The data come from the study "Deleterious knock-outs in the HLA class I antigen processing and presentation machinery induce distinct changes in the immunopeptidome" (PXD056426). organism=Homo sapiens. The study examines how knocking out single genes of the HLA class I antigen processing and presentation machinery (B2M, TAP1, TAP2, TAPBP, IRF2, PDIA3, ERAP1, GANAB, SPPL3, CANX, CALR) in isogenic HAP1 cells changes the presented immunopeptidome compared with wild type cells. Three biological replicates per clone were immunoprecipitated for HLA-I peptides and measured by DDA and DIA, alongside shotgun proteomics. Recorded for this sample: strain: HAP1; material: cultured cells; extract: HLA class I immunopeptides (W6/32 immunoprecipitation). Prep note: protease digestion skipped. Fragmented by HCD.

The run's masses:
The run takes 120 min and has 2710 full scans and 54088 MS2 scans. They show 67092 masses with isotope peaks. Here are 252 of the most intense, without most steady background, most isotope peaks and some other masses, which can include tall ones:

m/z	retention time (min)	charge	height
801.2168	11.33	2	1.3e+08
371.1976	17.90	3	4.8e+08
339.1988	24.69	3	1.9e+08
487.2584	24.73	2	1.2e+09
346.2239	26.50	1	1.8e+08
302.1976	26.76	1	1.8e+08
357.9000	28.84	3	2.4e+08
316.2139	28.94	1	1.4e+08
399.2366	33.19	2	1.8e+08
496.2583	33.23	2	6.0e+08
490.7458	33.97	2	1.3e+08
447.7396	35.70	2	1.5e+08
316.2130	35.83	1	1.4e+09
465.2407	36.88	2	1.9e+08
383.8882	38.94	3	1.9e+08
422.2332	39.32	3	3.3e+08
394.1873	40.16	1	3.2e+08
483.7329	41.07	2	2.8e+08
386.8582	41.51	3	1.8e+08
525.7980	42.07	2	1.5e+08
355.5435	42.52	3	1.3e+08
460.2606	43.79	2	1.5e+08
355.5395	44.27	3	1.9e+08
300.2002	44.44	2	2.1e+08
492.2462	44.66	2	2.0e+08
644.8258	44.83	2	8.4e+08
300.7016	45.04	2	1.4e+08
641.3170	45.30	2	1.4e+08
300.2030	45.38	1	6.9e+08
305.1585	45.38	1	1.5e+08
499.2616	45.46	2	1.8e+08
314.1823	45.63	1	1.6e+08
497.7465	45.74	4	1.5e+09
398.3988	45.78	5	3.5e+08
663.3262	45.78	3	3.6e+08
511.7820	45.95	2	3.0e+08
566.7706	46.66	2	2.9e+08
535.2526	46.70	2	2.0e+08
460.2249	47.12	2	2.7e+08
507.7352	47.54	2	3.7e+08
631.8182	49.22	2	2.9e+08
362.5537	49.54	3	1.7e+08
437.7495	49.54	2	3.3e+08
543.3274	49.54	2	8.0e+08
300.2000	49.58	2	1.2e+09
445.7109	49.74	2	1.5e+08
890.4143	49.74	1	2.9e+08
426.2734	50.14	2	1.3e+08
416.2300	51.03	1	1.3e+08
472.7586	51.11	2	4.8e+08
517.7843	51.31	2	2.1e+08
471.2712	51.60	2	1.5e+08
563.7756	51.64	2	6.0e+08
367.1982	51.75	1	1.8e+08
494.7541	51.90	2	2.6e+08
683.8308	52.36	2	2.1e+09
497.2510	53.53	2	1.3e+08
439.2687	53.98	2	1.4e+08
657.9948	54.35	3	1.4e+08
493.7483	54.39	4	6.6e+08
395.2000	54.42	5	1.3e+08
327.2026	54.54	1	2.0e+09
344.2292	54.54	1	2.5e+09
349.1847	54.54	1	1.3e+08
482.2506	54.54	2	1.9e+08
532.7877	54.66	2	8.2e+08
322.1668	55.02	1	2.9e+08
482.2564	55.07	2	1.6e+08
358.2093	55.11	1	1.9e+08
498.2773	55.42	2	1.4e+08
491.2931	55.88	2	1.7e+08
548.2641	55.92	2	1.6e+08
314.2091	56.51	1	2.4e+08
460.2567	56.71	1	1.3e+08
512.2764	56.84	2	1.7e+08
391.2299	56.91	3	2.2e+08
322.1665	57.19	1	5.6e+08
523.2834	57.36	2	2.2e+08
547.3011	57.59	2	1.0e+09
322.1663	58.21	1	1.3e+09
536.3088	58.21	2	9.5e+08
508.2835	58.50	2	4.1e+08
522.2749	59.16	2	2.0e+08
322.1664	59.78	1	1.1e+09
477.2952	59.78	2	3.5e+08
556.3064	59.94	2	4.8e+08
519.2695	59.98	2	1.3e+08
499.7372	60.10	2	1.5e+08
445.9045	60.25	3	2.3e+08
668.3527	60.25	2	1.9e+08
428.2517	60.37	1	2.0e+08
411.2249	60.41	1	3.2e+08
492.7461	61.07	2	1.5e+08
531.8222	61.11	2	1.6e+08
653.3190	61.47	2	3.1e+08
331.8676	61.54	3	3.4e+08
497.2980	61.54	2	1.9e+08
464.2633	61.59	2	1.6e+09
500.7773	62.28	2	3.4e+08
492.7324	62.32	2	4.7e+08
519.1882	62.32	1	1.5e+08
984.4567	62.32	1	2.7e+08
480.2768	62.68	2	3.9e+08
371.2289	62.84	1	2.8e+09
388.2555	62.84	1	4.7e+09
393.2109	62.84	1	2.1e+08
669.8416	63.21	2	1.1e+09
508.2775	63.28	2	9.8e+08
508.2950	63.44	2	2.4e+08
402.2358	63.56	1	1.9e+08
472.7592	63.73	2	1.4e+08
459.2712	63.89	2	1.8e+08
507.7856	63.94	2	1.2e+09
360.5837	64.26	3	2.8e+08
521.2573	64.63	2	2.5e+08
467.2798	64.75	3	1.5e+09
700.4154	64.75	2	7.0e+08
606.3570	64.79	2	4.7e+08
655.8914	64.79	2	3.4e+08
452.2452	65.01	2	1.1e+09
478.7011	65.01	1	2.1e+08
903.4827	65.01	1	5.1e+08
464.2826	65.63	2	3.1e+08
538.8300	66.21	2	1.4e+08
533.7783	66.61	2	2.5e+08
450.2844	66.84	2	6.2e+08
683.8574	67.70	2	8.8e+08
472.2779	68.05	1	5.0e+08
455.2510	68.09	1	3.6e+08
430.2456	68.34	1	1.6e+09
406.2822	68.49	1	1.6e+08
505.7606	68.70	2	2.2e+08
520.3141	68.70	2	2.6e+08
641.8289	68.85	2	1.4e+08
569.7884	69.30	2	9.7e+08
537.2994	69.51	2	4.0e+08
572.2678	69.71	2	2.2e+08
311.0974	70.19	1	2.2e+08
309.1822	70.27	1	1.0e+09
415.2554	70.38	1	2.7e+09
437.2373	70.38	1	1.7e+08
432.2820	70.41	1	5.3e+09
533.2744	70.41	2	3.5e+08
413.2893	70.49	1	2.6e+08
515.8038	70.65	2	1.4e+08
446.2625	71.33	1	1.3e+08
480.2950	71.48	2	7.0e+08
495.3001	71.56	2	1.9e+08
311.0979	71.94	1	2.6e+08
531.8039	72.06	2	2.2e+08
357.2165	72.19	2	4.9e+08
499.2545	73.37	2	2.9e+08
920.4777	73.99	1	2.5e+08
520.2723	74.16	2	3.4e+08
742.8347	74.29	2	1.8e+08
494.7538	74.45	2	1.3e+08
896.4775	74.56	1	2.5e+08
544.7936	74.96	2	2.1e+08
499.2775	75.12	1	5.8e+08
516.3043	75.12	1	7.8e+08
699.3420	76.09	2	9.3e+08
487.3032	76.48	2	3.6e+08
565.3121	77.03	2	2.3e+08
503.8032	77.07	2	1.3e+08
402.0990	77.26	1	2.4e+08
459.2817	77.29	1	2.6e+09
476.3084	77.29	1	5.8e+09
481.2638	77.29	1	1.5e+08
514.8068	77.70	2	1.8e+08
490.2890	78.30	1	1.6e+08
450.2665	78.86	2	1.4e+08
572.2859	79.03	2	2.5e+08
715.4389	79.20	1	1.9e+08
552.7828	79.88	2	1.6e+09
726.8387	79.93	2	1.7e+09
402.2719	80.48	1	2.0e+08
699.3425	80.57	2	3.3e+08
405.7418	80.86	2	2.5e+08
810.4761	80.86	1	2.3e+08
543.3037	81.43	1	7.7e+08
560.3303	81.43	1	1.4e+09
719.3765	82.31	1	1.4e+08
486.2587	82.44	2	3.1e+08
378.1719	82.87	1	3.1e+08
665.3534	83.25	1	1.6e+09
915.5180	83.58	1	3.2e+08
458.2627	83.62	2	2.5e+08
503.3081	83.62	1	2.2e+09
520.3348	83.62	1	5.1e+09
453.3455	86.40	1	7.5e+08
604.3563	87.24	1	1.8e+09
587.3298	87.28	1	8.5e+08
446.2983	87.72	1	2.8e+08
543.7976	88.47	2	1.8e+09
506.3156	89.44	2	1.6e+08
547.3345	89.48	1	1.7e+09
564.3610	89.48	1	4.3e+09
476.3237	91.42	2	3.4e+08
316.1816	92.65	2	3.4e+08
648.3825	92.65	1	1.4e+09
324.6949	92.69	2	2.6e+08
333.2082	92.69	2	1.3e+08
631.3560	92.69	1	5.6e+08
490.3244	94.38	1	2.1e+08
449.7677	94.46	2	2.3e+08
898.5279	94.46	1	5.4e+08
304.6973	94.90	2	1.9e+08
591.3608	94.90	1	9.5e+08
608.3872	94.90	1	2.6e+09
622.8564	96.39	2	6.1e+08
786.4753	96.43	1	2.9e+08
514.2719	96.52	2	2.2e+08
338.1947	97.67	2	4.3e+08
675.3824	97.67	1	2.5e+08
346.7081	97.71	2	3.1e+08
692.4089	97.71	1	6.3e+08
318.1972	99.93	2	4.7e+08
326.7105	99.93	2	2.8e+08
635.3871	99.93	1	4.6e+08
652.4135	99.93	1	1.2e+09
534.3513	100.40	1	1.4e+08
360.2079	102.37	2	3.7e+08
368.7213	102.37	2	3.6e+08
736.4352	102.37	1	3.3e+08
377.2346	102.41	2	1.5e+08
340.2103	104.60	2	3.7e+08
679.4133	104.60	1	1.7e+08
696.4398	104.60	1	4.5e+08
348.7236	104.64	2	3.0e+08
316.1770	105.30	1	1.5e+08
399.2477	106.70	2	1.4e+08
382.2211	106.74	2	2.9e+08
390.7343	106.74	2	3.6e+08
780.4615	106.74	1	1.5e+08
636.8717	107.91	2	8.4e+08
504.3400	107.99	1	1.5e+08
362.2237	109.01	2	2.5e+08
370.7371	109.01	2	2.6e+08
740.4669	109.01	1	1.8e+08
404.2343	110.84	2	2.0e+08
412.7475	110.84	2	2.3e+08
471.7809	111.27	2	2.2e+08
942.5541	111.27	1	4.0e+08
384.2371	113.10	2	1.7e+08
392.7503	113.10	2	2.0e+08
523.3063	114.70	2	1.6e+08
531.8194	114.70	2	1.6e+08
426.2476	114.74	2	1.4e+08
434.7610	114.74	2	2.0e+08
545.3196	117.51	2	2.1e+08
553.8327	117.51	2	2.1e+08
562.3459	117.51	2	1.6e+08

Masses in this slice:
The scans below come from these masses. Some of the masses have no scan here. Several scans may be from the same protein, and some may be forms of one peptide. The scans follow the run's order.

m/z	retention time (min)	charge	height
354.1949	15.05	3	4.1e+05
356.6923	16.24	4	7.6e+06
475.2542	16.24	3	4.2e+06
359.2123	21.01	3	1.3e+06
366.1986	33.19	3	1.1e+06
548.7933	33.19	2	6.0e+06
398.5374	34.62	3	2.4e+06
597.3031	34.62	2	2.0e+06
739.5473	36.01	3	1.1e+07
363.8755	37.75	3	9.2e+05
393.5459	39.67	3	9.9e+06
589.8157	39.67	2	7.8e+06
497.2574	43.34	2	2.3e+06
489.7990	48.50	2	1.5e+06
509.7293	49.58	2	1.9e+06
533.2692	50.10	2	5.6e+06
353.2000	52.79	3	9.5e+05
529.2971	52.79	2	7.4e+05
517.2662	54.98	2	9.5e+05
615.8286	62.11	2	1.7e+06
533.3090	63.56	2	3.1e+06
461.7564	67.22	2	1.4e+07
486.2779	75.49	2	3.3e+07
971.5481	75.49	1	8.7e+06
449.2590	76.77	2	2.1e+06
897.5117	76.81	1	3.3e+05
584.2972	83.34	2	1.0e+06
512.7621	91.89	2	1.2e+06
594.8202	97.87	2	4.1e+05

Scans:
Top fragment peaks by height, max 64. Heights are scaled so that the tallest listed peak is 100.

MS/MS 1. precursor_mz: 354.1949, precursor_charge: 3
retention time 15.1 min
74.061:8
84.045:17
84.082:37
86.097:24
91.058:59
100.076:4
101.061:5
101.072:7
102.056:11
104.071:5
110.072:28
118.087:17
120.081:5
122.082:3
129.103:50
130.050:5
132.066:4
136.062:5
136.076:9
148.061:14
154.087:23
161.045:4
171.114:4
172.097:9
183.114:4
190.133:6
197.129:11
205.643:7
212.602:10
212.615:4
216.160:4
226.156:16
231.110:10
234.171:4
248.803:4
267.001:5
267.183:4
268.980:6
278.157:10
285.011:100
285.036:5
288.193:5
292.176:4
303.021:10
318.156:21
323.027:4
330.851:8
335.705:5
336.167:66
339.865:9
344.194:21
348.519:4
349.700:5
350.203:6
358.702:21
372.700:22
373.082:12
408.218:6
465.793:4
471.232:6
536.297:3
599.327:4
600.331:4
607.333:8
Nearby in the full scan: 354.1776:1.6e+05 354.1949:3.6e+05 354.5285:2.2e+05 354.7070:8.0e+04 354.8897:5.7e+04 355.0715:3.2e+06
Possible peptides:
1) RLHEAHAQV	90%
Protein: Prolyl 3-hydroxylase 3 (P3H3, Q8IVL6)
Labelled peaks:
m/z 110.072: imm H
m/z 86.097: imm L/I
m/z 372.700: b6++
m/z 118.087: y1
m/z 84.045: imm E-H2O
m/z 102.056: imm E
m/z 607.333: b5
m/z 101.072: imm Q
m/z 408.218: b7++
m/z 100.076: y1-H2O
m/z 348.519: p-NH3+++
m/z 536.297: b4

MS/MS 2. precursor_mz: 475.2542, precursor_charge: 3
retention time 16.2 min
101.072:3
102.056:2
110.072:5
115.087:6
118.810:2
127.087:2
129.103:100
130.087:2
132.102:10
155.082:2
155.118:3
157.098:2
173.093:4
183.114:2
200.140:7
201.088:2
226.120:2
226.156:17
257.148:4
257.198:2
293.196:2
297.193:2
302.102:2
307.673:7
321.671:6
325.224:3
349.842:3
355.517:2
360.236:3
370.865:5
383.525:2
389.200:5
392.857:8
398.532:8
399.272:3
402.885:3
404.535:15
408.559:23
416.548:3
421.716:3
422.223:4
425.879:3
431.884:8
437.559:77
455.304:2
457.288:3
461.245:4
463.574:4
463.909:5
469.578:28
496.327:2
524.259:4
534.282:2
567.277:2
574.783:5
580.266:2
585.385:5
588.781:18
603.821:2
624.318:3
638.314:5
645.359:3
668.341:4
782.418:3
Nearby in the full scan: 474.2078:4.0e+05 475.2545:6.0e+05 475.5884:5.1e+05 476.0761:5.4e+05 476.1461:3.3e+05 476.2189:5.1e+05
Possible peptides:
1) AERREHEREVL	99%
Protein: Stathmin-3 (STMN3, Q9NZ72)
Labelled peaks:
m/z 469.578: p-NH3+++
m/z 408.559: y9+++
m/z 588.781: b9-NH3++
m/z 132.102: y1
m/z 321.671: b5++
m/z 110.072: imm H
m/z 638.314: b10-NH3++
m/z 173.093: a2
m/z 524.259: b8-NH3++
m/z 668.341: y10-NH3++
m/z 257.148: b4++
m/z 782.418: y6
m/z 624.318: b5-H2O
m/z 645.359: y5
m/z 603.821: y9-NH3++
m/z 102.056: imm E
m/z 201.088: b2
m/z 534.282: y8++

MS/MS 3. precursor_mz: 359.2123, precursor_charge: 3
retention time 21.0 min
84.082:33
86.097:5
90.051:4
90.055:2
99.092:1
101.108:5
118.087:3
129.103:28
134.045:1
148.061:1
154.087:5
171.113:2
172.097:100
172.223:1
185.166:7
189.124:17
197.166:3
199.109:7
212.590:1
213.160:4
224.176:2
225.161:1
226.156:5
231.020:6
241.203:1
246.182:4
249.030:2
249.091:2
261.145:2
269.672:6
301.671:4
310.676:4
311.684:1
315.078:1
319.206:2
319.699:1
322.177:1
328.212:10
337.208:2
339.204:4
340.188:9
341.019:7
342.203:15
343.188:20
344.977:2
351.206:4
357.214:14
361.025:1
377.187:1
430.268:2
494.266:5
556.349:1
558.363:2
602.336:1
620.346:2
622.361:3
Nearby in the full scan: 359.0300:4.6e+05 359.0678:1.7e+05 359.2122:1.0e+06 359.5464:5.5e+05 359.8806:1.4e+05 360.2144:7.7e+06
Possible peptides:
1) KLDPKTM[Oxidation]KV	99%
Protein: Cell division cycle and apoptosis regulator protein 1 (CCAR1, Q8IX12)
Labelled peaks:
m/z 84.082: imm K-NH3
m/z 357.214: b3
m/z 340.188: b3-NH3
m/z 101.108: a1
m/z 494.266: y4
m/z 86.097: imm L/I
m/z 339.204: b3-H2O
m/z 351.206: y6-H2O++
m/z 246.182: y2
m/z 622.361: y5
m/z 118.087: y1
m/z 224.176: b2-H2O
m/z 430.268: y4-CH4SO
m/z 558.363: y5-CH4SO
m/z 225.161: b2-NH3
m/z 311.684: y5++
m/z 377.187: int(KTM[Oxidation])
m/z 602.336: int(PKTM[Oxidation]K)

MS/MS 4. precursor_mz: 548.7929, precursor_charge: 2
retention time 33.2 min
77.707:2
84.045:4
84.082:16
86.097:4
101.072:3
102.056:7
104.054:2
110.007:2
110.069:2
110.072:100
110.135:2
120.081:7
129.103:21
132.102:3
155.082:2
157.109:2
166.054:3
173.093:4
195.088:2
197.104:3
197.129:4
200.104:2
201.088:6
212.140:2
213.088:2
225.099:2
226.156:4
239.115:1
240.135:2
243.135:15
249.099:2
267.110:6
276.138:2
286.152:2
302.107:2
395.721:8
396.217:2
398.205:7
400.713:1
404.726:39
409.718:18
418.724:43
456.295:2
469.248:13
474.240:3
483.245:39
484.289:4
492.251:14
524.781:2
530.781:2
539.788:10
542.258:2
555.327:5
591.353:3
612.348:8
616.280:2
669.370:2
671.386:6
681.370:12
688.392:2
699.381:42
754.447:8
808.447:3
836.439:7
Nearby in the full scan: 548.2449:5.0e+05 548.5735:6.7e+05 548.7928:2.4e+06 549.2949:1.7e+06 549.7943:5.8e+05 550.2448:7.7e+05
Possible peptides:
1) REVVAGSHEL	99%
Protein: Spectrin beta chain, non-erythrocytic 1 (SPTBN1, Q01082)
Labelled peaks:
m/z 110.072: imm H
m/z 418.724: b8++
m/z 699.381: b7
m/z 483.245: b9++
m/z 409.718: b8-H2O++
m/z 243.135: y2-H2O
m/z 681.370: b7-H2O
m/z 539.788: p-H2O++
m/z 612.348: b6
m/z 398.205: y3
m/z 836.439: b8
m/z 102.056: imm E
m/z 671.386: a7
m/z 267.110: int(HE)
m/z 555.327: b5
m/z 84.045: imm E-H2O
m/z 484.289: b4
m/z 86.097: imm L/I
m/z 808.447: a8
m/z 474.240: b9-H2O++
m/z 197.104: int(SH-CO)
m/z 132.102: y1
m/z 225.099: int(SH)
m/z 249.099: int(HE-H2O)
m/z 456.295: a4
m/z 542.258: y5
m/z 286.152: b2
m/z 239.115: int(HE-CO)

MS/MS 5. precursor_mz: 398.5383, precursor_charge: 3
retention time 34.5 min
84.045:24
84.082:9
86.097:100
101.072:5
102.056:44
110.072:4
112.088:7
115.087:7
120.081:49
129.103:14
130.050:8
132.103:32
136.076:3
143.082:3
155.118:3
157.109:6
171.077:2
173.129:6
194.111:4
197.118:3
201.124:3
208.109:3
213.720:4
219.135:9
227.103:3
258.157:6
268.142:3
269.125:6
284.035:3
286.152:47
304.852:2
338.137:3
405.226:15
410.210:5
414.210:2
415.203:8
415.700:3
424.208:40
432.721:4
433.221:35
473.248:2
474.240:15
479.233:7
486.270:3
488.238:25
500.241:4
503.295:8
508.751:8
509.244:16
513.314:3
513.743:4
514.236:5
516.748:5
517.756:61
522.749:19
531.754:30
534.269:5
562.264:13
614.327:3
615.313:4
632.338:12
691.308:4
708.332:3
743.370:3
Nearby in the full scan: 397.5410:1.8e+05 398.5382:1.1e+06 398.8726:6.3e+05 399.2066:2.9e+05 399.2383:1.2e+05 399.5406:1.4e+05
Possible peptides:
1) REFEERQSL	99%
Protein: U3 small nucleolar RNA-associated protein 14 homolog C (UTP14C, Q5TAP6)
Labelled peaks:
m/z 86.097: imm L/I
m/z 120.081: imm F
m/z 286.152: b2
m/z 102.056: imm E
m/z 424.208: b6++
m/z 433.221: b3
m/z 132.103: y1
m/z 531.754: b8++
m/z 488.238: b7++
m/z 84.045: imm E-H2O
m/z 522.749: b8-H2O++
m/z 405.226: a3
m/z 562.264: b4
m/z 632.338: y5
m/z 219.135: y2
m/z 503.295: y4
m/z 112.088: imm R-NH3
m/z 479.233: b7-H2O++
m/z 269.125: b2-NH3
m/z 258.157: a2
m/z 101.072: imm Q
m/z 534.269: a4
m/z 615.313: y5-NH3
m/z 691.308: b5
m/z 486.270: y4-NH3
m/z 268.142: b2-H2O
m/z 208.109: b3-H2O++
m/z 614.327: y5-H2O
m/z 201.124: y2-H2O
m/z 743.370: y6-H2O
m/z 414.210: int(ERQ)

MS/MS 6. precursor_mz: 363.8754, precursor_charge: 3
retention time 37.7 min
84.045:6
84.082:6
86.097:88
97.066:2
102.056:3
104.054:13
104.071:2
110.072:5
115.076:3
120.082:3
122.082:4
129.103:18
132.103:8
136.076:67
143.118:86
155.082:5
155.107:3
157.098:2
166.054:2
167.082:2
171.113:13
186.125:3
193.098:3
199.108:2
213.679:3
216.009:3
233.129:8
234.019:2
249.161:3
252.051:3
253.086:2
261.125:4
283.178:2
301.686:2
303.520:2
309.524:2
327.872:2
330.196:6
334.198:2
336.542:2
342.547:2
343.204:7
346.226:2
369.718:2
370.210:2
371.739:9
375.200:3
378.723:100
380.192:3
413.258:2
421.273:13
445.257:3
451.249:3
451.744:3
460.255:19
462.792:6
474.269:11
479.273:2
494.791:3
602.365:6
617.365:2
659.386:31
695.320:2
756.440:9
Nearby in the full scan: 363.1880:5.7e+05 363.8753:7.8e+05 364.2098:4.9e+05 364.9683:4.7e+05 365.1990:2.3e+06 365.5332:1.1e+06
Possible peptides:
1) GLYPGKVREA	99%
Protein: Protein O-linked-mannose beta-1,4-N-acetylglucosaminyltransferase 2 (POMGNT2, Q8NAT1)
Labelled peaks:
m/z 378.723: y7++
m/z 86.097: imm L/I
m/z 143.118: a2
m/z 136.076: imm Y
m/z 659.386: y6
m/z 460.255: y8++
m/z 171.113: b2
m/z 474.269: y4
m/z 756.440: y7
m/z 233.129: int(YP-CO)
m/z 330.196: y6++
m/z 84.045: imm E-H2O
m/z 602.365: y5
m/z 84.082: imm K-NH3
m/z 155.082: int(PG)
m/z 261.125: int(YP)
m/z 451.249: y8-H2O++
m/z 375.200: y3
m/z 186.125: int(GK)
m/z 102.056: imm E
m/z 451.744: y8-NH3++
m/z 370.210: y7-NH3++
m/z 283.178: int(PGK)
m/z 301.686: y5++
m/z 369.718: y7-H2O++

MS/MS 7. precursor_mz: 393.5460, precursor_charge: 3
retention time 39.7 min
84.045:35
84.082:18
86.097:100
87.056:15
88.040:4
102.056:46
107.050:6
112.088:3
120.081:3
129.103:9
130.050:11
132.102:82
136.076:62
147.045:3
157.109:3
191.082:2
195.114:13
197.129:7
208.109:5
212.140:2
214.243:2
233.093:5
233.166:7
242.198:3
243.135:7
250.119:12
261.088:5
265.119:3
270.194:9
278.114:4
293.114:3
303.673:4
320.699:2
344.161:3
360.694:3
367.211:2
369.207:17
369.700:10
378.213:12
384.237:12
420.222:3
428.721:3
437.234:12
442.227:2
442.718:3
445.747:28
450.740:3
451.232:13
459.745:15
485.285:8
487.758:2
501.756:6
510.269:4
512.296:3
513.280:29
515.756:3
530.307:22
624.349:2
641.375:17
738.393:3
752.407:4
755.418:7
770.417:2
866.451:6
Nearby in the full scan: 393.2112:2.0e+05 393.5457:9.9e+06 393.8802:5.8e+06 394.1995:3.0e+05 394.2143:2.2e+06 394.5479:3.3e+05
Possible peptides:
1) RLNEKNYEL	99%
Protein: V-type proton ATPase subunit H (ATP6V1H, Q9UI12)
Labelled peaks:
m/z 86.097: imm L/I
m/z 132.102: y1
m/z 136.076: imm Y
m/z 102.056: imm E
m/z 84.045: imm E-H2O
m/z 513.280: b4
m/z 84.082: imm K-NH3
m/z 369.207: b6-H2O++
m/z 641.375: b5
m/z 459.745: b7++
m/z 87.056: imm N
m/z 451.232: b7-NH3++
m/z 384.237: b3
m/z 250.119: int(NY-CO)
m/z 378.213: b6++
m/z 369.700: b6-NH3++
m/z 270.194: b2
m/z 485.285: a4
m/z 243.135: y2-H2O
m/z 755.418: b6
m/z 278.114: int(NY)
m/z 112.088: imm R-NH3
m/z 242.198: a2
m/z 293.114: int(YE)
m/z 515.756: b8-NH3++
m/z 265.119: int(YE-CO)
m/z 738.393: b6-NH3
m/z 450.740: b7-H2O++
m/z 624.349: b5-NH3
m/z 367.211: b3-NH3

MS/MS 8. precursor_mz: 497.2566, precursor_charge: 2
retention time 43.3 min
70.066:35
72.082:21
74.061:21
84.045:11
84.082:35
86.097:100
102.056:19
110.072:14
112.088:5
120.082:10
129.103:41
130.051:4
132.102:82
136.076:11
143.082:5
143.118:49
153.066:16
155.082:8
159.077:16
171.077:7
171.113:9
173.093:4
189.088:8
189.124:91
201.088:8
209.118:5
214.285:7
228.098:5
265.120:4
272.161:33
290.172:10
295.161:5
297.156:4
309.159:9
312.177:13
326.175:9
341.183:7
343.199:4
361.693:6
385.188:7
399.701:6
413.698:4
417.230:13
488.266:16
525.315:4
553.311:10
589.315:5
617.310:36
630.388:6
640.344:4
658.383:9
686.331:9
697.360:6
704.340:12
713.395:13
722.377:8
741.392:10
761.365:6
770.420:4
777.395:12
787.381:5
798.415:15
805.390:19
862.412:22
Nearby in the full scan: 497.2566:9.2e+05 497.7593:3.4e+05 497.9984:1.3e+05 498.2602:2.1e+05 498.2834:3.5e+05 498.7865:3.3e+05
Possible peptides:
1) RLM[Oxidation]AESTGL	99%
Protein: TAF6-like RNA polymerase II p300/CBP-associated factor-associated factor 65 kDa subunit 6L (TAF6L, Q9Y6J9)
Labelled peaks:
m/z 86.097: imm L/I
m/z 189.124: y2
m/z 132.102: y1
m/z 617.310: b5
m/z 272.161: y3-H2O
m/z 862.412: b8
m/z 74.061: imm T
m/z 805.390: b7
m/z 102.056: imm E
m/z 159.077: int(TG)
m/z 488.266: b4
m/z 798.415: b8-CH4SO
m/z 417.230: b3
m/z 704.340: b6
m/z 777.395: a7
m/z 84.045: imm E-H2O
m/z 553.311: b5-CH4SO
m/z 741.392: b7-CH4SO
m/z 290.172: y3
m/z 309.159: b5++
m/z 171.113: y2-H2O
m/z 686.331: b6-H2O
m/z 189.088: int(ST)
m/z 201.088: int(AE)
m/z 171.077: int(ST-H2O)
m/z 589.315: a5
m/z 112.088: imm R-NH3
m/z 787.381: b7-H2O
m/z 640.344: b6-CH4SO
m/z 173.093: int(AE-CO)

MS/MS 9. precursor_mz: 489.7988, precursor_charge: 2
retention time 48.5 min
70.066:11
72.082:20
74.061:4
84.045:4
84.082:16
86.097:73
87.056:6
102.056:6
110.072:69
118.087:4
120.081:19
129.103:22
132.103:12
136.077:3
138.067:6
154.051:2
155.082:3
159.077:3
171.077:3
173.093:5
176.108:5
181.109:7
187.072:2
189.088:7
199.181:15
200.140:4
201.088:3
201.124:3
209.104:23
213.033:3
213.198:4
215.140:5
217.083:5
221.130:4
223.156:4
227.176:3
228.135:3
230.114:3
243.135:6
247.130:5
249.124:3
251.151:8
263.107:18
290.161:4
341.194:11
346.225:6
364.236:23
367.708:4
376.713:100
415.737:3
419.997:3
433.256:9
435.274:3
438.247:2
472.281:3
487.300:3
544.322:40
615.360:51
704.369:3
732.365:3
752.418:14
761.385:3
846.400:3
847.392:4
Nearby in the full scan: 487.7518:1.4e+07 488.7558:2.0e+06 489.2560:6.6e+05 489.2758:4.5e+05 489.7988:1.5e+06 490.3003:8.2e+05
Possible peptides:
1) LLHAGGLARA	98%
Protein: Protein ELFN1 (ELFN1, P0C7U0)
Labelled peaks:
m/z 376.713: y8++
m/z 86.097: imm L/I
m/z 110.072: imm H
m/z 615.360: y7
m/z 544.322: y6
m/z 209.104: int(HA)
m/z 364.236: b3
m/z 199.181: a2
m/z 752.418: y8
m/z 433.256: y9++
m/z 251.151: int(LH)
m/z 181.109: int(HA-CO)
m/z 346.225: b3-H2O
m/z 223.156: int(LH-CO)
m/z 227.176: b2
m/z 435.274: b4
m/z 487.300: y5
m/z 228.135: int(GGL)

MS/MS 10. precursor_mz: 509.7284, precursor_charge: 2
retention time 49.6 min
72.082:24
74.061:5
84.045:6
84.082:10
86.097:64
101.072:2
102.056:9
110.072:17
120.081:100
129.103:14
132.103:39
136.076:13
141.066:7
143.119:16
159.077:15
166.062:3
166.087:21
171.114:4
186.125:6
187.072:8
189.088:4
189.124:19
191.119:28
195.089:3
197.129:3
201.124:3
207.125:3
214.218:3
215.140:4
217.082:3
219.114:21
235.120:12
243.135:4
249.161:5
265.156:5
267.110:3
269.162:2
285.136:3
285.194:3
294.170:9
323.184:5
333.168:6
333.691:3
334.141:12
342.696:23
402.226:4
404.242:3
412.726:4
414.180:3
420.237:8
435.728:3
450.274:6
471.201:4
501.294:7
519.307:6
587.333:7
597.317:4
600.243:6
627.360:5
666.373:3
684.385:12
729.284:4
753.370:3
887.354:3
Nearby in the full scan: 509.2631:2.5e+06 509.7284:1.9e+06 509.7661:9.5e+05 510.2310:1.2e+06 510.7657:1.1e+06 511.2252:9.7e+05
Possible peptides:
1) GEFHEETGL	99%
Protein: Solute carrier organic anion transporter family member 5A1 (SLCO5A1, Q9H2Y9)
Labelled peaks:
m/z 120.081: imm F
m/z 86.097: imm L/I
m/z 132.103: y1
m/z 189.124: y2
m/z 110.072: imm H
m/z 159.077: a2
m/z 334.141: b3
m/z 102.056: imm E
m/z 187.072: b2
m/z 84.045: imm E-H2O
m/z 600.243: b5
m/z 74.061: imm T
m/z 729.284: b6
m/z 471.201: b4
m/z 171.114: y2-H2O
m/z 285.136: int(FH)
m/z 414.180: int(EFH)
m/z 887.354: b8
m/z 267.110: int(HE)

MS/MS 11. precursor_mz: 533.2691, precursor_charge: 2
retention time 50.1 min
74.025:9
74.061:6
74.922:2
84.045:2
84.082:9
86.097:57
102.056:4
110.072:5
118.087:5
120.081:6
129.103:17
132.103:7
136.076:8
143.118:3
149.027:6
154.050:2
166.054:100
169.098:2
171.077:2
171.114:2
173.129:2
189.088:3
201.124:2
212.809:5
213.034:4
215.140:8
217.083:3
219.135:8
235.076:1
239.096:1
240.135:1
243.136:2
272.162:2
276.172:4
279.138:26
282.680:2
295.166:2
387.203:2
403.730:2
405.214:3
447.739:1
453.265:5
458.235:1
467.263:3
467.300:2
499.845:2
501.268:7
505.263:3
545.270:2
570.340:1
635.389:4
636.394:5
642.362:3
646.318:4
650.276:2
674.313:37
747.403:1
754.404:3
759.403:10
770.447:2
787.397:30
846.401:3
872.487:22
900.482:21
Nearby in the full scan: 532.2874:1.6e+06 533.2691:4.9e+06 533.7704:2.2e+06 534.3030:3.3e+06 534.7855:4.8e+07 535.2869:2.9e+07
Possible peptides:
1) RETASELLM[Oxidation]	99%
Protein: Spectrin beta chain, non-erythrocytic 1 (SPTBN1, Q01082)
Labelled peaks:
m/z 166.054: y1
m/z 86.097: imm L/I
m/z 674.313: b6
m/z 787.397: b7
m/z 279.138: y2
m/z 872.487: a8
m/z 900.482: b8
m/z 759.403: a7
m/z 215.140: y2-CH4SO
m/z 501.268: p-CH4SO++
m/z 74.061: imm T
m/z 646.318: a6
m/z 102.056: imm E
m/z 189.088: int(SE-CO)
m/z 217.083: int(SE)
m/z 545.270: b5
m/z 84.045: imm E-H2O
m/z 387.203: b3
m/z 243.136: int(EL)
m/z 458.235: b4

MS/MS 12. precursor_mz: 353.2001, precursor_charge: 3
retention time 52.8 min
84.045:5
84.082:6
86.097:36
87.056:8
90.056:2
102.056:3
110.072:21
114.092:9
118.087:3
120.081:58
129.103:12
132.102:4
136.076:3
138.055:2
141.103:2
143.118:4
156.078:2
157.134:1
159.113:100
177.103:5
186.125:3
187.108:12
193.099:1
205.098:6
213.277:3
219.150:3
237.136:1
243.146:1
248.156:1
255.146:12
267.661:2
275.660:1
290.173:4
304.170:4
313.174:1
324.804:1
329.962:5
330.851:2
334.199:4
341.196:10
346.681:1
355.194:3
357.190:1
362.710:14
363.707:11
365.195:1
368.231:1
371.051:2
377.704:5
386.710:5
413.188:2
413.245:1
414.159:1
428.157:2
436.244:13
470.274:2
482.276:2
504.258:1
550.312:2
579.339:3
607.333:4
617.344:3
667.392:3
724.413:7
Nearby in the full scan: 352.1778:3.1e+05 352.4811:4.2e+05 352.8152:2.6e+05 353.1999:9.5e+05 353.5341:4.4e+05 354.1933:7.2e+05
Possible peptides:
1) SVFGGKNIHV	99%
Protein: Amyloid protein-binding protein 2 (APPBP2, Q92624)
Labelled peaks:
m/z 159.113: a2
m/z 120.081: imm F
m/z 86.097: imm L/I
m/z 110.072: imm H
m/z 362.710: y7++
m/z 436.244: y8++
m/z 255.146: y2
m/z 187.108: b2
m/z 87.056: imm N
m/z 724.413: y7
m/z 84.082: imm K-NH3
m/z 205.098: int(FG)
m/z 177.103: int(FG-CO)
m/z 334.199: y6++
m/z 186.125: int(GK)
m/z 118.087: y1
m/z 667.392: y6
m/z 482.276: y4
m/z 237.136: y2-H2O
m/z 368.231: y3
m/z 357.190: int(GGKN)
m/z 365.195: int(NIH)
m/z 243.146: int(KN)

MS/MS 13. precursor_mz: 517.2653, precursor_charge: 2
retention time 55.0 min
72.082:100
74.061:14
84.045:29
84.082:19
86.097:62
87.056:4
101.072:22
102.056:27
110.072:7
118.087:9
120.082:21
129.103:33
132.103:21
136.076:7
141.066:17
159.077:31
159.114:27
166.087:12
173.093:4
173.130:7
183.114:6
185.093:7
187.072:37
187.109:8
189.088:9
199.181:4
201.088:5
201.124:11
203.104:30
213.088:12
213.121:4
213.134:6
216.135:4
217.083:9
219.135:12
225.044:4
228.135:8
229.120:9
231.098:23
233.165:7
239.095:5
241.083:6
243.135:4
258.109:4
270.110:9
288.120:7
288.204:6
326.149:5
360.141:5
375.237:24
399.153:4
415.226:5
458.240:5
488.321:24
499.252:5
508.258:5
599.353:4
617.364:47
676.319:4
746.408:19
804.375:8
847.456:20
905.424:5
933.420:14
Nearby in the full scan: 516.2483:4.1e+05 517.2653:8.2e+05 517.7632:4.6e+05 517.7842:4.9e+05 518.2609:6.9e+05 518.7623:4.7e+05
Possible peptides:
1) GETEELSRL	99%
Protein: Calmodulin-regulated spectrin-associated protein 3 (CAMSAP3, Q9P1Y5)
Labelled peaks:
m/z 86.097: imm L/I
m/z 617.364: y5
m/z 187.072: b2
m/z 159.077: a2
m/z 84.045: imm E-H2O
m/z 102.056: imm E
m/z 488.321: y4
m/z 375.237: y3
m/z 132.103: y1
m/z 847.456: y7
m/z 746.408: y6
m/z 74.061: imm T
m/z 270.110: b3-H2O
m/z 288.120: b3
m/z 288.204: y2
m/z 415.226: y7-H2O++
m/z 360.141: int(ETE)
m/z 508.258: p-H2O++
m/z 599.353: y5-H2O
m/z 399.153: b4-H2O

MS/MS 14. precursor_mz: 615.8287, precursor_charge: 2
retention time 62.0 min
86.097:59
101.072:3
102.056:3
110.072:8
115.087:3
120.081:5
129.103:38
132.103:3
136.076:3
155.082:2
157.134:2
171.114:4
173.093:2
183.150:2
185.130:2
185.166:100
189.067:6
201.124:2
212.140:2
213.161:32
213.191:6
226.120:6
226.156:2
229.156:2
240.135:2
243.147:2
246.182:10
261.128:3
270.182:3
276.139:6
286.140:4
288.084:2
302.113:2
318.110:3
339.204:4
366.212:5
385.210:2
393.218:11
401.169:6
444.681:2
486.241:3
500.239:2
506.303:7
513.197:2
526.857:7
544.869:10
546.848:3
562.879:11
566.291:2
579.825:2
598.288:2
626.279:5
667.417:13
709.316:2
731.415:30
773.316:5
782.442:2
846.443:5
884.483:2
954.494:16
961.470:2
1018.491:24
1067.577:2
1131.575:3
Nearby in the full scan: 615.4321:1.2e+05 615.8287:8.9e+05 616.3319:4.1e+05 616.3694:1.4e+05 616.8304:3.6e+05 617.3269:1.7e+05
Possible peptides:
1) VLGDDPQLM[Oxidation]KV	99%
Protein: TAF6-like RNA polymerase II p300/CBP-associated factor-associated factor 65 kDa subunit 6L (TAF6L, Q9Y6J9)
Labelled peaks:
m/z 185.166: a2
m/z 86.097: imm L/I
m/z 213.161: b2
m/z 731.415: y6
m/z 1018.491: y9
m/z 954.494: y9-CH4SO
m/z 667.417: y6-CH4SO
m/z 393.218: y3
m/z 246.182: y2
m/z 506.303: y4
m/z 226.120: int(PQ)
m/z 276.139: int(M[Oxidation]K)
m/z 401.169: int(LGDD)
m/z 846.443: y7
m/z 366.212: y6++
m/z 339.204: int(PQL)
m/z 171.114: int(LG)
m/z 286.140: int(LGD)
m/z 1131.575: y10
m/z 486.241: int(PQLM[Oxidation])
m/z 101.072: imm Q
m/z 270.182: b3
m/z 261.128: int(LM[Oxidation])
m/z 566.291: y10++
m/z 782.442: y7-CH4SO
m/z 1067.577: y10-CH4SO
m/z 500.239: b5
m/z 961.470: y8
m/z 229.156: y2-NH3
m/z 288.084: int(GDD)
m/z 385.210: b4

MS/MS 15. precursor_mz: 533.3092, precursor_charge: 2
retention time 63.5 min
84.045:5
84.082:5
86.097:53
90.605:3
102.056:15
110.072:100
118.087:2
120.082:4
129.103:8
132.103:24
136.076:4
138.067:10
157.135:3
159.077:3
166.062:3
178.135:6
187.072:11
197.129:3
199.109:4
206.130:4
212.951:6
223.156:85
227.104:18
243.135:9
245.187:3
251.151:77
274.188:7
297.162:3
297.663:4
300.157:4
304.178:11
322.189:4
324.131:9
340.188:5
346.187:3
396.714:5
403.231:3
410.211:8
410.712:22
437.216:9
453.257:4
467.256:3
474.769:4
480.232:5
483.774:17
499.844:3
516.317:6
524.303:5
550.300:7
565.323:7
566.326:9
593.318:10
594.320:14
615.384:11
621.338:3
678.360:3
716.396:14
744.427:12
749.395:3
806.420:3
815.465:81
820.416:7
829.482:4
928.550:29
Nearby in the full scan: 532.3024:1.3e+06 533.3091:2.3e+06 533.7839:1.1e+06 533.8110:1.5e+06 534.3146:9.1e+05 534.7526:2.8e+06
Possible peptides:
1) HLAEVLERV	99%
Protein: E3 ubiquitin-protein ligase BRE1A (RNF20, Q5VTR2)
Labelled peaks:
m/z 110.072: imm H
m/z 223.156: a2
m/z 815.465: y7
m/z 251.151: b2
m/z 86.097: imm L/I
m/z 928.550: y8
m/z 102.056: imm E
m/z 744.427: y6
m/z 304.178: b3-H2O
m/z 615.384: y5
m/z 243.135: int(LE)
m/z 274.188: y2
m/z 550.300: b5
m/z 516.317: y4
m/z 524.303: p-H2O++
m/z 396.714: b7++
m/z 84.045: imm E-H2O
m/z 300.157: int(AEV)
m/z 322.189: b3
m/z 474.769: b8++
m/z 403.231: y3
m/z 118.087: y1
Probable co-eluting peptide: GEHIIAGAGEL (2+, m/z 533.78): y1 132.103, b2 187.072, b3 324.131, b4 437.216, b6 621.338, b7 678.360, b8 749.395, b9 806.420

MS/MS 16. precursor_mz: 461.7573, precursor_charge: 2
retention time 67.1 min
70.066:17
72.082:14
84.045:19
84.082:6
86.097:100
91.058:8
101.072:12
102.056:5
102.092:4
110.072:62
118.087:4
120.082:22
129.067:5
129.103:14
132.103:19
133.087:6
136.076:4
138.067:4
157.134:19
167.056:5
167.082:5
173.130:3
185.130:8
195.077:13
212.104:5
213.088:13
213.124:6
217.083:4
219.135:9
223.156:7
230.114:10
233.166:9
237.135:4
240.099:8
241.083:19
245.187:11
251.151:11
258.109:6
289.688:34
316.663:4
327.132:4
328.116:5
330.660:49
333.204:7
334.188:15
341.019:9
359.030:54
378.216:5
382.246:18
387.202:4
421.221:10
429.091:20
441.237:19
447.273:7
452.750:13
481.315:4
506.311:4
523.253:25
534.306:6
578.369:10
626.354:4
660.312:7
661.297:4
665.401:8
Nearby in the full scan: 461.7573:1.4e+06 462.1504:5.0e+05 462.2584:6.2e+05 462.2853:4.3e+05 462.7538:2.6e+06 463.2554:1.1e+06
Possible peptides:
1) QESPVHIL	99%
Protein: Obscurin-like protein 1 (OBSL1, O75147)
Labelled peaks:
m/z 86.097: imm L/I
m/z 110.072: imm H
m/z 330.660: b6-H2O++
m/z 289.688: y5++
m/z 523.253: b5-H2O
m/z 84.045: imm E-H2O
m/z 132.103: y1
m/z 241.083: b2-NH3
m/z 382.246: y3
m/z 70.066: imm P
m/z 334.188: int(PVH)
m/z 72.082: imm V
m/z 452.750: p-H2O++
m/z 101.072: a1
m/z 251.151: int(HI)
m/z 245.187: y2
m/z 578.369: y5
m/z 421.221: int(SPVH)
m/z 230.114: a2
m/z 665.401: y6
m/z 240.099: b2-H2O
m/z 660.312: b6-H2O
m/z 333.204: y6++
m/z 447.273: int(PVHI)
m/z 223.156: int(HI-CO)
m/z 258.109: b2
m/z 328.116: b3-NH3
m/z 102.056: imm E
m/z 387.202: b7-H2O++
m/z 217.083: int(ES)
m/z 481.315: y4
m/z 661.297: b6-NH3
m/z 237.135: int(VH)
m/z 327.132: b3-H2O

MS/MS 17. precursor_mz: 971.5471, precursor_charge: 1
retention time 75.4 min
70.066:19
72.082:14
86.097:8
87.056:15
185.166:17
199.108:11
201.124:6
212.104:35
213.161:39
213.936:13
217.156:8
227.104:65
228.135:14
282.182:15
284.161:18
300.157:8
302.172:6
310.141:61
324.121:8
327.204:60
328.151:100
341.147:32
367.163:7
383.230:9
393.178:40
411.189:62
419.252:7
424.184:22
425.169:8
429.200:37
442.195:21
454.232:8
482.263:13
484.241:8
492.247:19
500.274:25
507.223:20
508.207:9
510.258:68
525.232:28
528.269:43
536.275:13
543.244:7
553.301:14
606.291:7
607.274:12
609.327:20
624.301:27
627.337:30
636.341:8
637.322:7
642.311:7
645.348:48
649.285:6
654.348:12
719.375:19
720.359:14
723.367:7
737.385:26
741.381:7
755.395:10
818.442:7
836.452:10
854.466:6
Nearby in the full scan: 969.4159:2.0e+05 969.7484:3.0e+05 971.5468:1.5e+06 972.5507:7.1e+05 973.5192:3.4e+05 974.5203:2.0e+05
Possible peptides:
1) VLNPETTVV	99%
Protein: Bifunctional 3'-phosphoadenosine 5'-phosphosulfate synthase 1 (PAPSS1, O43252)
Labelled peaks:
m/z 328.151: int(PET)
m/z 310.141: int(PET-H2O)
m/z 327.204: b3
m/z 645.348: y6
m/z 528.269: int(PETTV)
m/z 213.161: b2
m/z 429.200: int(PETT)
m/z 341.147: int(NPE)
m/z 627.337: y6-H2O
m/z 737.385: b7-H2O
m/z 442.195: int(NPET)
m/z 70.066: imm P
m/z 284.161: int(TTV-H2O)
m/z 185.166: a2
m/z 87.056: imm N
m/z 72.082: imm V
m/z 553.301: b5
m/z 536.275: b5-NH3
m/z 654.348: b6
m/z 755.395: b7
m/z 836.452: b8-H2O
m/z 636.341: b6-H2O
m/z 454.232: int(LNPE)
m/z 217.156: y2
m/z 86.097: imm L/I
m/z 637.322: b6-NH3
m/z 741.381: y7-H2O
m/z 419.252: y4
m/z 854.466: b8
m/z 302.172: int(TTV)

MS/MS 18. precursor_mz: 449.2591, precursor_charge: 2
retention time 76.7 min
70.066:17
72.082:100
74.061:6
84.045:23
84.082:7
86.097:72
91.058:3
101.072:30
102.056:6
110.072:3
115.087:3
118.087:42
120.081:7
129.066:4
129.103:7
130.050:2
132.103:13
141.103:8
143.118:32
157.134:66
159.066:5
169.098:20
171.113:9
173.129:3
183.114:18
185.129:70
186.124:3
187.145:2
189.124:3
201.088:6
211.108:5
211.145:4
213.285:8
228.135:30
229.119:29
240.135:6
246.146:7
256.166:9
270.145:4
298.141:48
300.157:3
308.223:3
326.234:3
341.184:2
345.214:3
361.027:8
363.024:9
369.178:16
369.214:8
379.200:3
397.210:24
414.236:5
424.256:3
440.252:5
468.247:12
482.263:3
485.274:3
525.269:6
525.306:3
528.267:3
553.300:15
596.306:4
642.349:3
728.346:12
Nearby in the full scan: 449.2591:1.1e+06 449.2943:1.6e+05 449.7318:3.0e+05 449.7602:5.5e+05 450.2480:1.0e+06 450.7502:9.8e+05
Possible peptides:
1) ALAPAEVQV	99%
Protein: Metal transporter CNNM3 (CNNM3, Q8NE01)
Labelled peaks:
m/z 72.082: imm V
m/z 86.097: imm L/I
m/z 185.129: b2
m/z 157.134: a2
m/z 298.141: int(PAE)
m/z 118.087: y1
m/z 101.072: imm Q
m/z 228.135: y2-H2O
m/z 229.119: y2-NH3
m/z 397.210: int(PAEV)
m/z 84.045: imm E-H2O
m/z 169.098: int(AP)
m/z 70.066: imm P
m/z 369.178: int(APAE)
m/z 553.300: b6
m/z 256.166: b3
m/z 141.103: int(AP-CO)
m/z 246.146: y2
m/z 525.269: int(PAEVQ)
m/z 240.135: int(APA)
m/z 102.056: imm E
m/z 201.088: int(AE)
m/z 440.252: p-H2O++
m/z 525.306: a6
m/z 300.157: int(AEV)
m/z 642.349: y6
m/z 528.267: y5-NH3
m/z 424.256: b5
m/z 345.214: y3

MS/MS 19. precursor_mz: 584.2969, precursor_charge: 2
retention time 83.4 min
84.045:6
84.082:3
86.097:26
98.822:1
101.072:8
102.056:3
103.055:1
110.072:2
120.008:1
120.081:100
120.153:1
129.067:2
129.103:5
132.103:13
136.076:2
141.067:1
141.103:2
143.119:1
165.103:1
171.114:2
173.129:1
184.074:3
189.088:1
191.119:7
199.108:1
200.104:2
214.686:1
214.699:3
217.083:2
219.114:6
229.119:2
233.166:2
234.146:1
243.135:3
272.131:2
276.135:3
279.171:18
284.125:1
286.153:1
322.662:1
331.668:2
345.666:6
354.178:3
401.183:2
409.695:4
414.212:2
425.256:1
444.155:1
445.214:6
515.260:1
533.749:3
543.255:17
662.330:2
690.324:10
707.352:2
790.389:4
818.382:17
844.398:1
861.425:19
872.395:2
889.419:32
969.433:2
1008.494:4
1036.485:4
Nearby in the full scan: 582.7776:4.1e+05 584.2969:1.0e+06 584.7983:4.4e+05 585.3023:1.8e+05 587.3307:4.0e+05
Possible peptides:
1) REQEFQAFL	99%
Protein: Beta-1,4 N-acetylgalactosaminyltransferase 1 (B4GALNT1, Q00973)
Labelled peaks:
m/z 120.081: imm F
m/z 889.419: b7
m/z 86.097: imm L/I
m/z 861.425: a7
m/z 279.171: y2
m/z 818.382: b6
m/z 543.255: b4
m/z 132.103: y1
m/z 690.324: b5
m/z 101.072: imm Q
m/z 191.119: int(AF-CO)
m/z 445.214: b7++
m/z 345.666: b5++
m/z 84.045: imm E-H2O
m/z 219.114: int(AF)
m/z 1036.485: b8
m/z 409.695: b6++
m/z 790.389: a6
m/z 1008.494: a8
m/z 276.135: int(FQ)
m/z 102.056: imm E
m/z 414.212: b3
m/z 872.395: b7-NH3
m/z 662.330: a5
m/z 272.131: b4++
m/z 200.104: int(QA)
m/z 401.183: b6-NH3++
m/z 515.260: a4
m/z 286.153: b2

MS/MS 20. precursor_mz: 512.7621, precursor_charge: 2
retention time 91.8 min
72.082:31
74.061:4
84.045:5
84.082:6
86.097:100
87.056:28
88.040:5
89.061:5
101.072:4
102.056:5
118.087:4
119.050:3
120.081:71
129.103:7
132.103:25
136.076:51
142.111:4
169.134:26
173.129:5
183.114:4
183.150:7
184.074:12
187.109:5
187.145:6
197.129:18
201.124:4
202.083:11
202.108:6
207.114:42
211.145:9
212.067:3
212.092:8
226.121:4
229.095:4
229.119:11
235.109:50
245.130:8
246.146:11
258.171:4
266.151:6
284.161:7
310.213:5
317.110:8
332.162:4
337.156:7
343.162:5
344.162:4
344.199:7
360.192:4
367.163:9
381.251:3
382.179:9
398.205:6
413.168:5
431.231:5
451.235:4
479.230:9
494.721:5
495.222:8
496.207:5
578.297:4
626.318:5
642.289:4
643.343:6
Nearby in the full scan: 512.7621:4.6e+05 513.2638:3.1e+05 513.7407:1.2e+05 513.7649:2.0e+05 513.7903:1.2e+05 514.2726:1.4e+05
Possible peptides:
1) YAFPVSNNL	99%
Protein: Phosphatidylinositol-3,5-bisphosphate 3-phosphatase MTMR2 (MTMR2, Q13614)
Labelled peaks:
m/z 86.097: imm L/I
m/z 120.081: imm F
m/z 136.076: imm Y
m/z 235.109: b2
m/z 207.114: a2
m/z 72.082: imm V
m/z 87.056: imm N
m/z 169.134: int(PV-CO)
m/z 132.103: y1
m/z 197.129: int(PV)
m/z 184.074: int(SN-H2O)
m/z 229.119: y2-NH3
m/z 202.083: int(SN)
m/z 246.146: y2
m/z 382.179: b3
m/z 479.230: b4
m/z 245.130: int(FP)
m/z 344.199: int(FPV)
m/z 284.161: int(PVS)
m/z 266.151: int(PVS-H2O)
m/z 398.205: int(PVSN)
m/z 643.343: y6
m/z 431.231: int(FPVS)
m/z 187.109: int(VS)
m/z 626.318: y6-NH3
m/z 343.162: y3-NH3
m/z 451.235: a4
m/z 229.095: int(NN)
m/z 360.192: y3
m/z 578.297: b5

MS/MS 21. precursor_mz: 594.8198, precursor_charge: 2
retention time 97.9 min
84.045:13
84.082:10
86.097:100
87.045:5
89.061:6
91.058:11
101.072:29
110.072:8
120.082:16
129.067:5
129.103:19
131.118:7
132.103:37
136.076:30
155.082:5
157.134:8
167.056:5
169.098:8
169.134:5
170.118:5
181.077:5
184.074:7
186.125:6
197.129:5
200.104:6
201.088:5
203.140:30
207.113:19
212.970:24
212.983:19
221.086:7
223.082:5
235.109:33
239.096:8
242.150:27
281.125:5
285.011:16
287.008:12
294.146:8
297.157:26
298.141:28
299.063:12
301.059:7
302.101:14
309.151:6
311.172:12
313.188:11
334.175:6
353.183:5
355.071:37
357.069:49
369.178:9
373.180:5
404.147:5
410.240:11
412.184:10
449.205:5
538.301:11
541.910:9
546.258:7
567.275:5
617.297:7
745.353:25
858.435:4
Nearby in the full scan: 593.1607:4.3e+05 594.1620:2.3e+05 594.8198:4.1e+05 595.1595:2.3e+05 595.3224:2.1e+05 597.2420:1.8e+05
Possible peptides:
1) YAVDPAQLQAL	99%
Protein: Zinc finger homeobox protein 3 (ZFHX3, Q15911)
Labelled peaks:
m/z 86.097: imm L/I
m/z 132.103: y1
m/z 235.109: b2
m/z 136.076: imm Y
m/z 203.140: y2
m/z 101.072: imm Q
m/z 297.157: int(PAQ)
m/z 745.353: b7
m/z 207.113: a2
m/z 84.045: imm Q-NH3
m/z 313.188: y3-H2O
m/z 410.240: int(PAQL)
m/z 538.301: int(PAQLQ)
m/z 412.184: int(DPAQ)
m/z 546.258: b5
m/z 617.297: b6
m/z 334.175: b3
m/z 449.205: b4
m/z 858.435: b8

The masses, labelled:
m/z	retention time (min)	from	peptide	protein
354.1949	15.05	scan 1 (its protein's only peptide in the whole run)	RLHEAHAQV	P3H3 (rests on one peptide)
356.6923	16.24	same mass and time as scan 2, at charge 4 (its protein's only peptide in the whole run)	AERREHEREVL	STMN3 (rests on one peptide)
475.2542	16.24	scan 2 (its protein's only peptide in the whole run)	AERREHEREVL	STMN3 (rests on one peptide)
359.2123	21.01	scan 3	KLDPKTM[Oxidation]KV	CCAR1
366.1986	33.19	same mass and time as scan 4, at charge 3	REVVAGSHEL	SPTBN1
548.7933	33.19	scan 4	REVVAGSHEL	SPTBN1
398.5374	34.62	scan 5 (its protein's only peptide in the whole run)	REFEERQSL	UTP14C (rests on one peptide)
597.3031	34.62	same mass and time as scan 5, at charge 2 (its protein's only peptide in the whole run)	REFEERQSL	UTP14C (rests on one peptide)
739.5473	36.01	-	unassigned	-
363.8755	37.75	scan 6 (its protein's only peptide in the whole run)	GLYPGKVREA	POMGNT2 (rests on one peptide)
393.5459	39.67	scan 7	RLNEKNYEL	ATP6V1H
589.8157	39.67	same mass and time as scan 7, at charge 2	RLNEKNYEL	ATP6V1H
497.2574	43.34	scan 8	RLM[Oxidation]AESTGL	TAF6L
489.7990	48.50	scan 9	LLHAGGLARA	ELFN1
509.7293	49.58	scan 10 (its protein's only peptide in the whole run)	GEFHEETGL	SLCO5A1 (rests on one peptide)
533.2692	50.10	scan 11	RETASELLM[Oxidation]	SPTBN1
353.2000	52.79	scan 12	SVFGGKNIHV	APPBP2
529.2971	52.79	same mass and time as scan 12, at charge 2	SVFGGKNIHV	APPBP2
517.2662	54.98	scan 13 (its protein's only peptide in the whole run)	GETEELSRL	CAMSAP3 (rests on one peptide)
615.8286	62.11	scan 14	VLGDDPQLM[Oxidation]KV	TAF6L
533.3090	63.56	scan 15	HLAEVLERV	RNF20
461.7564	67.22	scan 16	QESPVHIL	OBSL1
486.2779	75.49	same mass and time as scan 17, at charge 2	VLNPETTVV	PAPSS1
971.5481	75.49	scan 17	VLNPETTVV	PAPSS1
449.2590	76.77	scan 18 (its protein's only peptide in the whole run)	ALAPAEVQV	CNNM3 (rests on one peptide)
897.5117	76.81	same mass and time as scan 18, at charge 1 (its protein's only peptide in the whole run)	ALAPAEVQV	CNNM3 (rests on one peptide)
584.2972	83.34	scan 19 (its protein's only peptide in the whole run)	REQEFQAFL	B4GALNT1 (rests on one peptide)
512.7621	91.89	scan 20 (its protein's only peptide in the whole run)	YAFPVSNNL	MTMR2 (rests on one peptide)
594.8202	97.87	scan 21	YAVDPAQLQAL	ZFHX3

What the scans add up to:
- Scans 4 and 11: 2 peptides of Spectrin beta chain, non-erythrocytic 1 (SPTBN1, Q01082). These scans cover residues 1261-1269 and 1717-1726 of its 2364 residues.
- Scans 8 and 14: 2 peptides of TAF6-like RNA polymerase II p300/CBP-associated factor-associated factor 65 kDa subunit 6L (TAF6L, Q9Y6J9). These scans cover residues 18-26 and 168-178 of its 622 residues.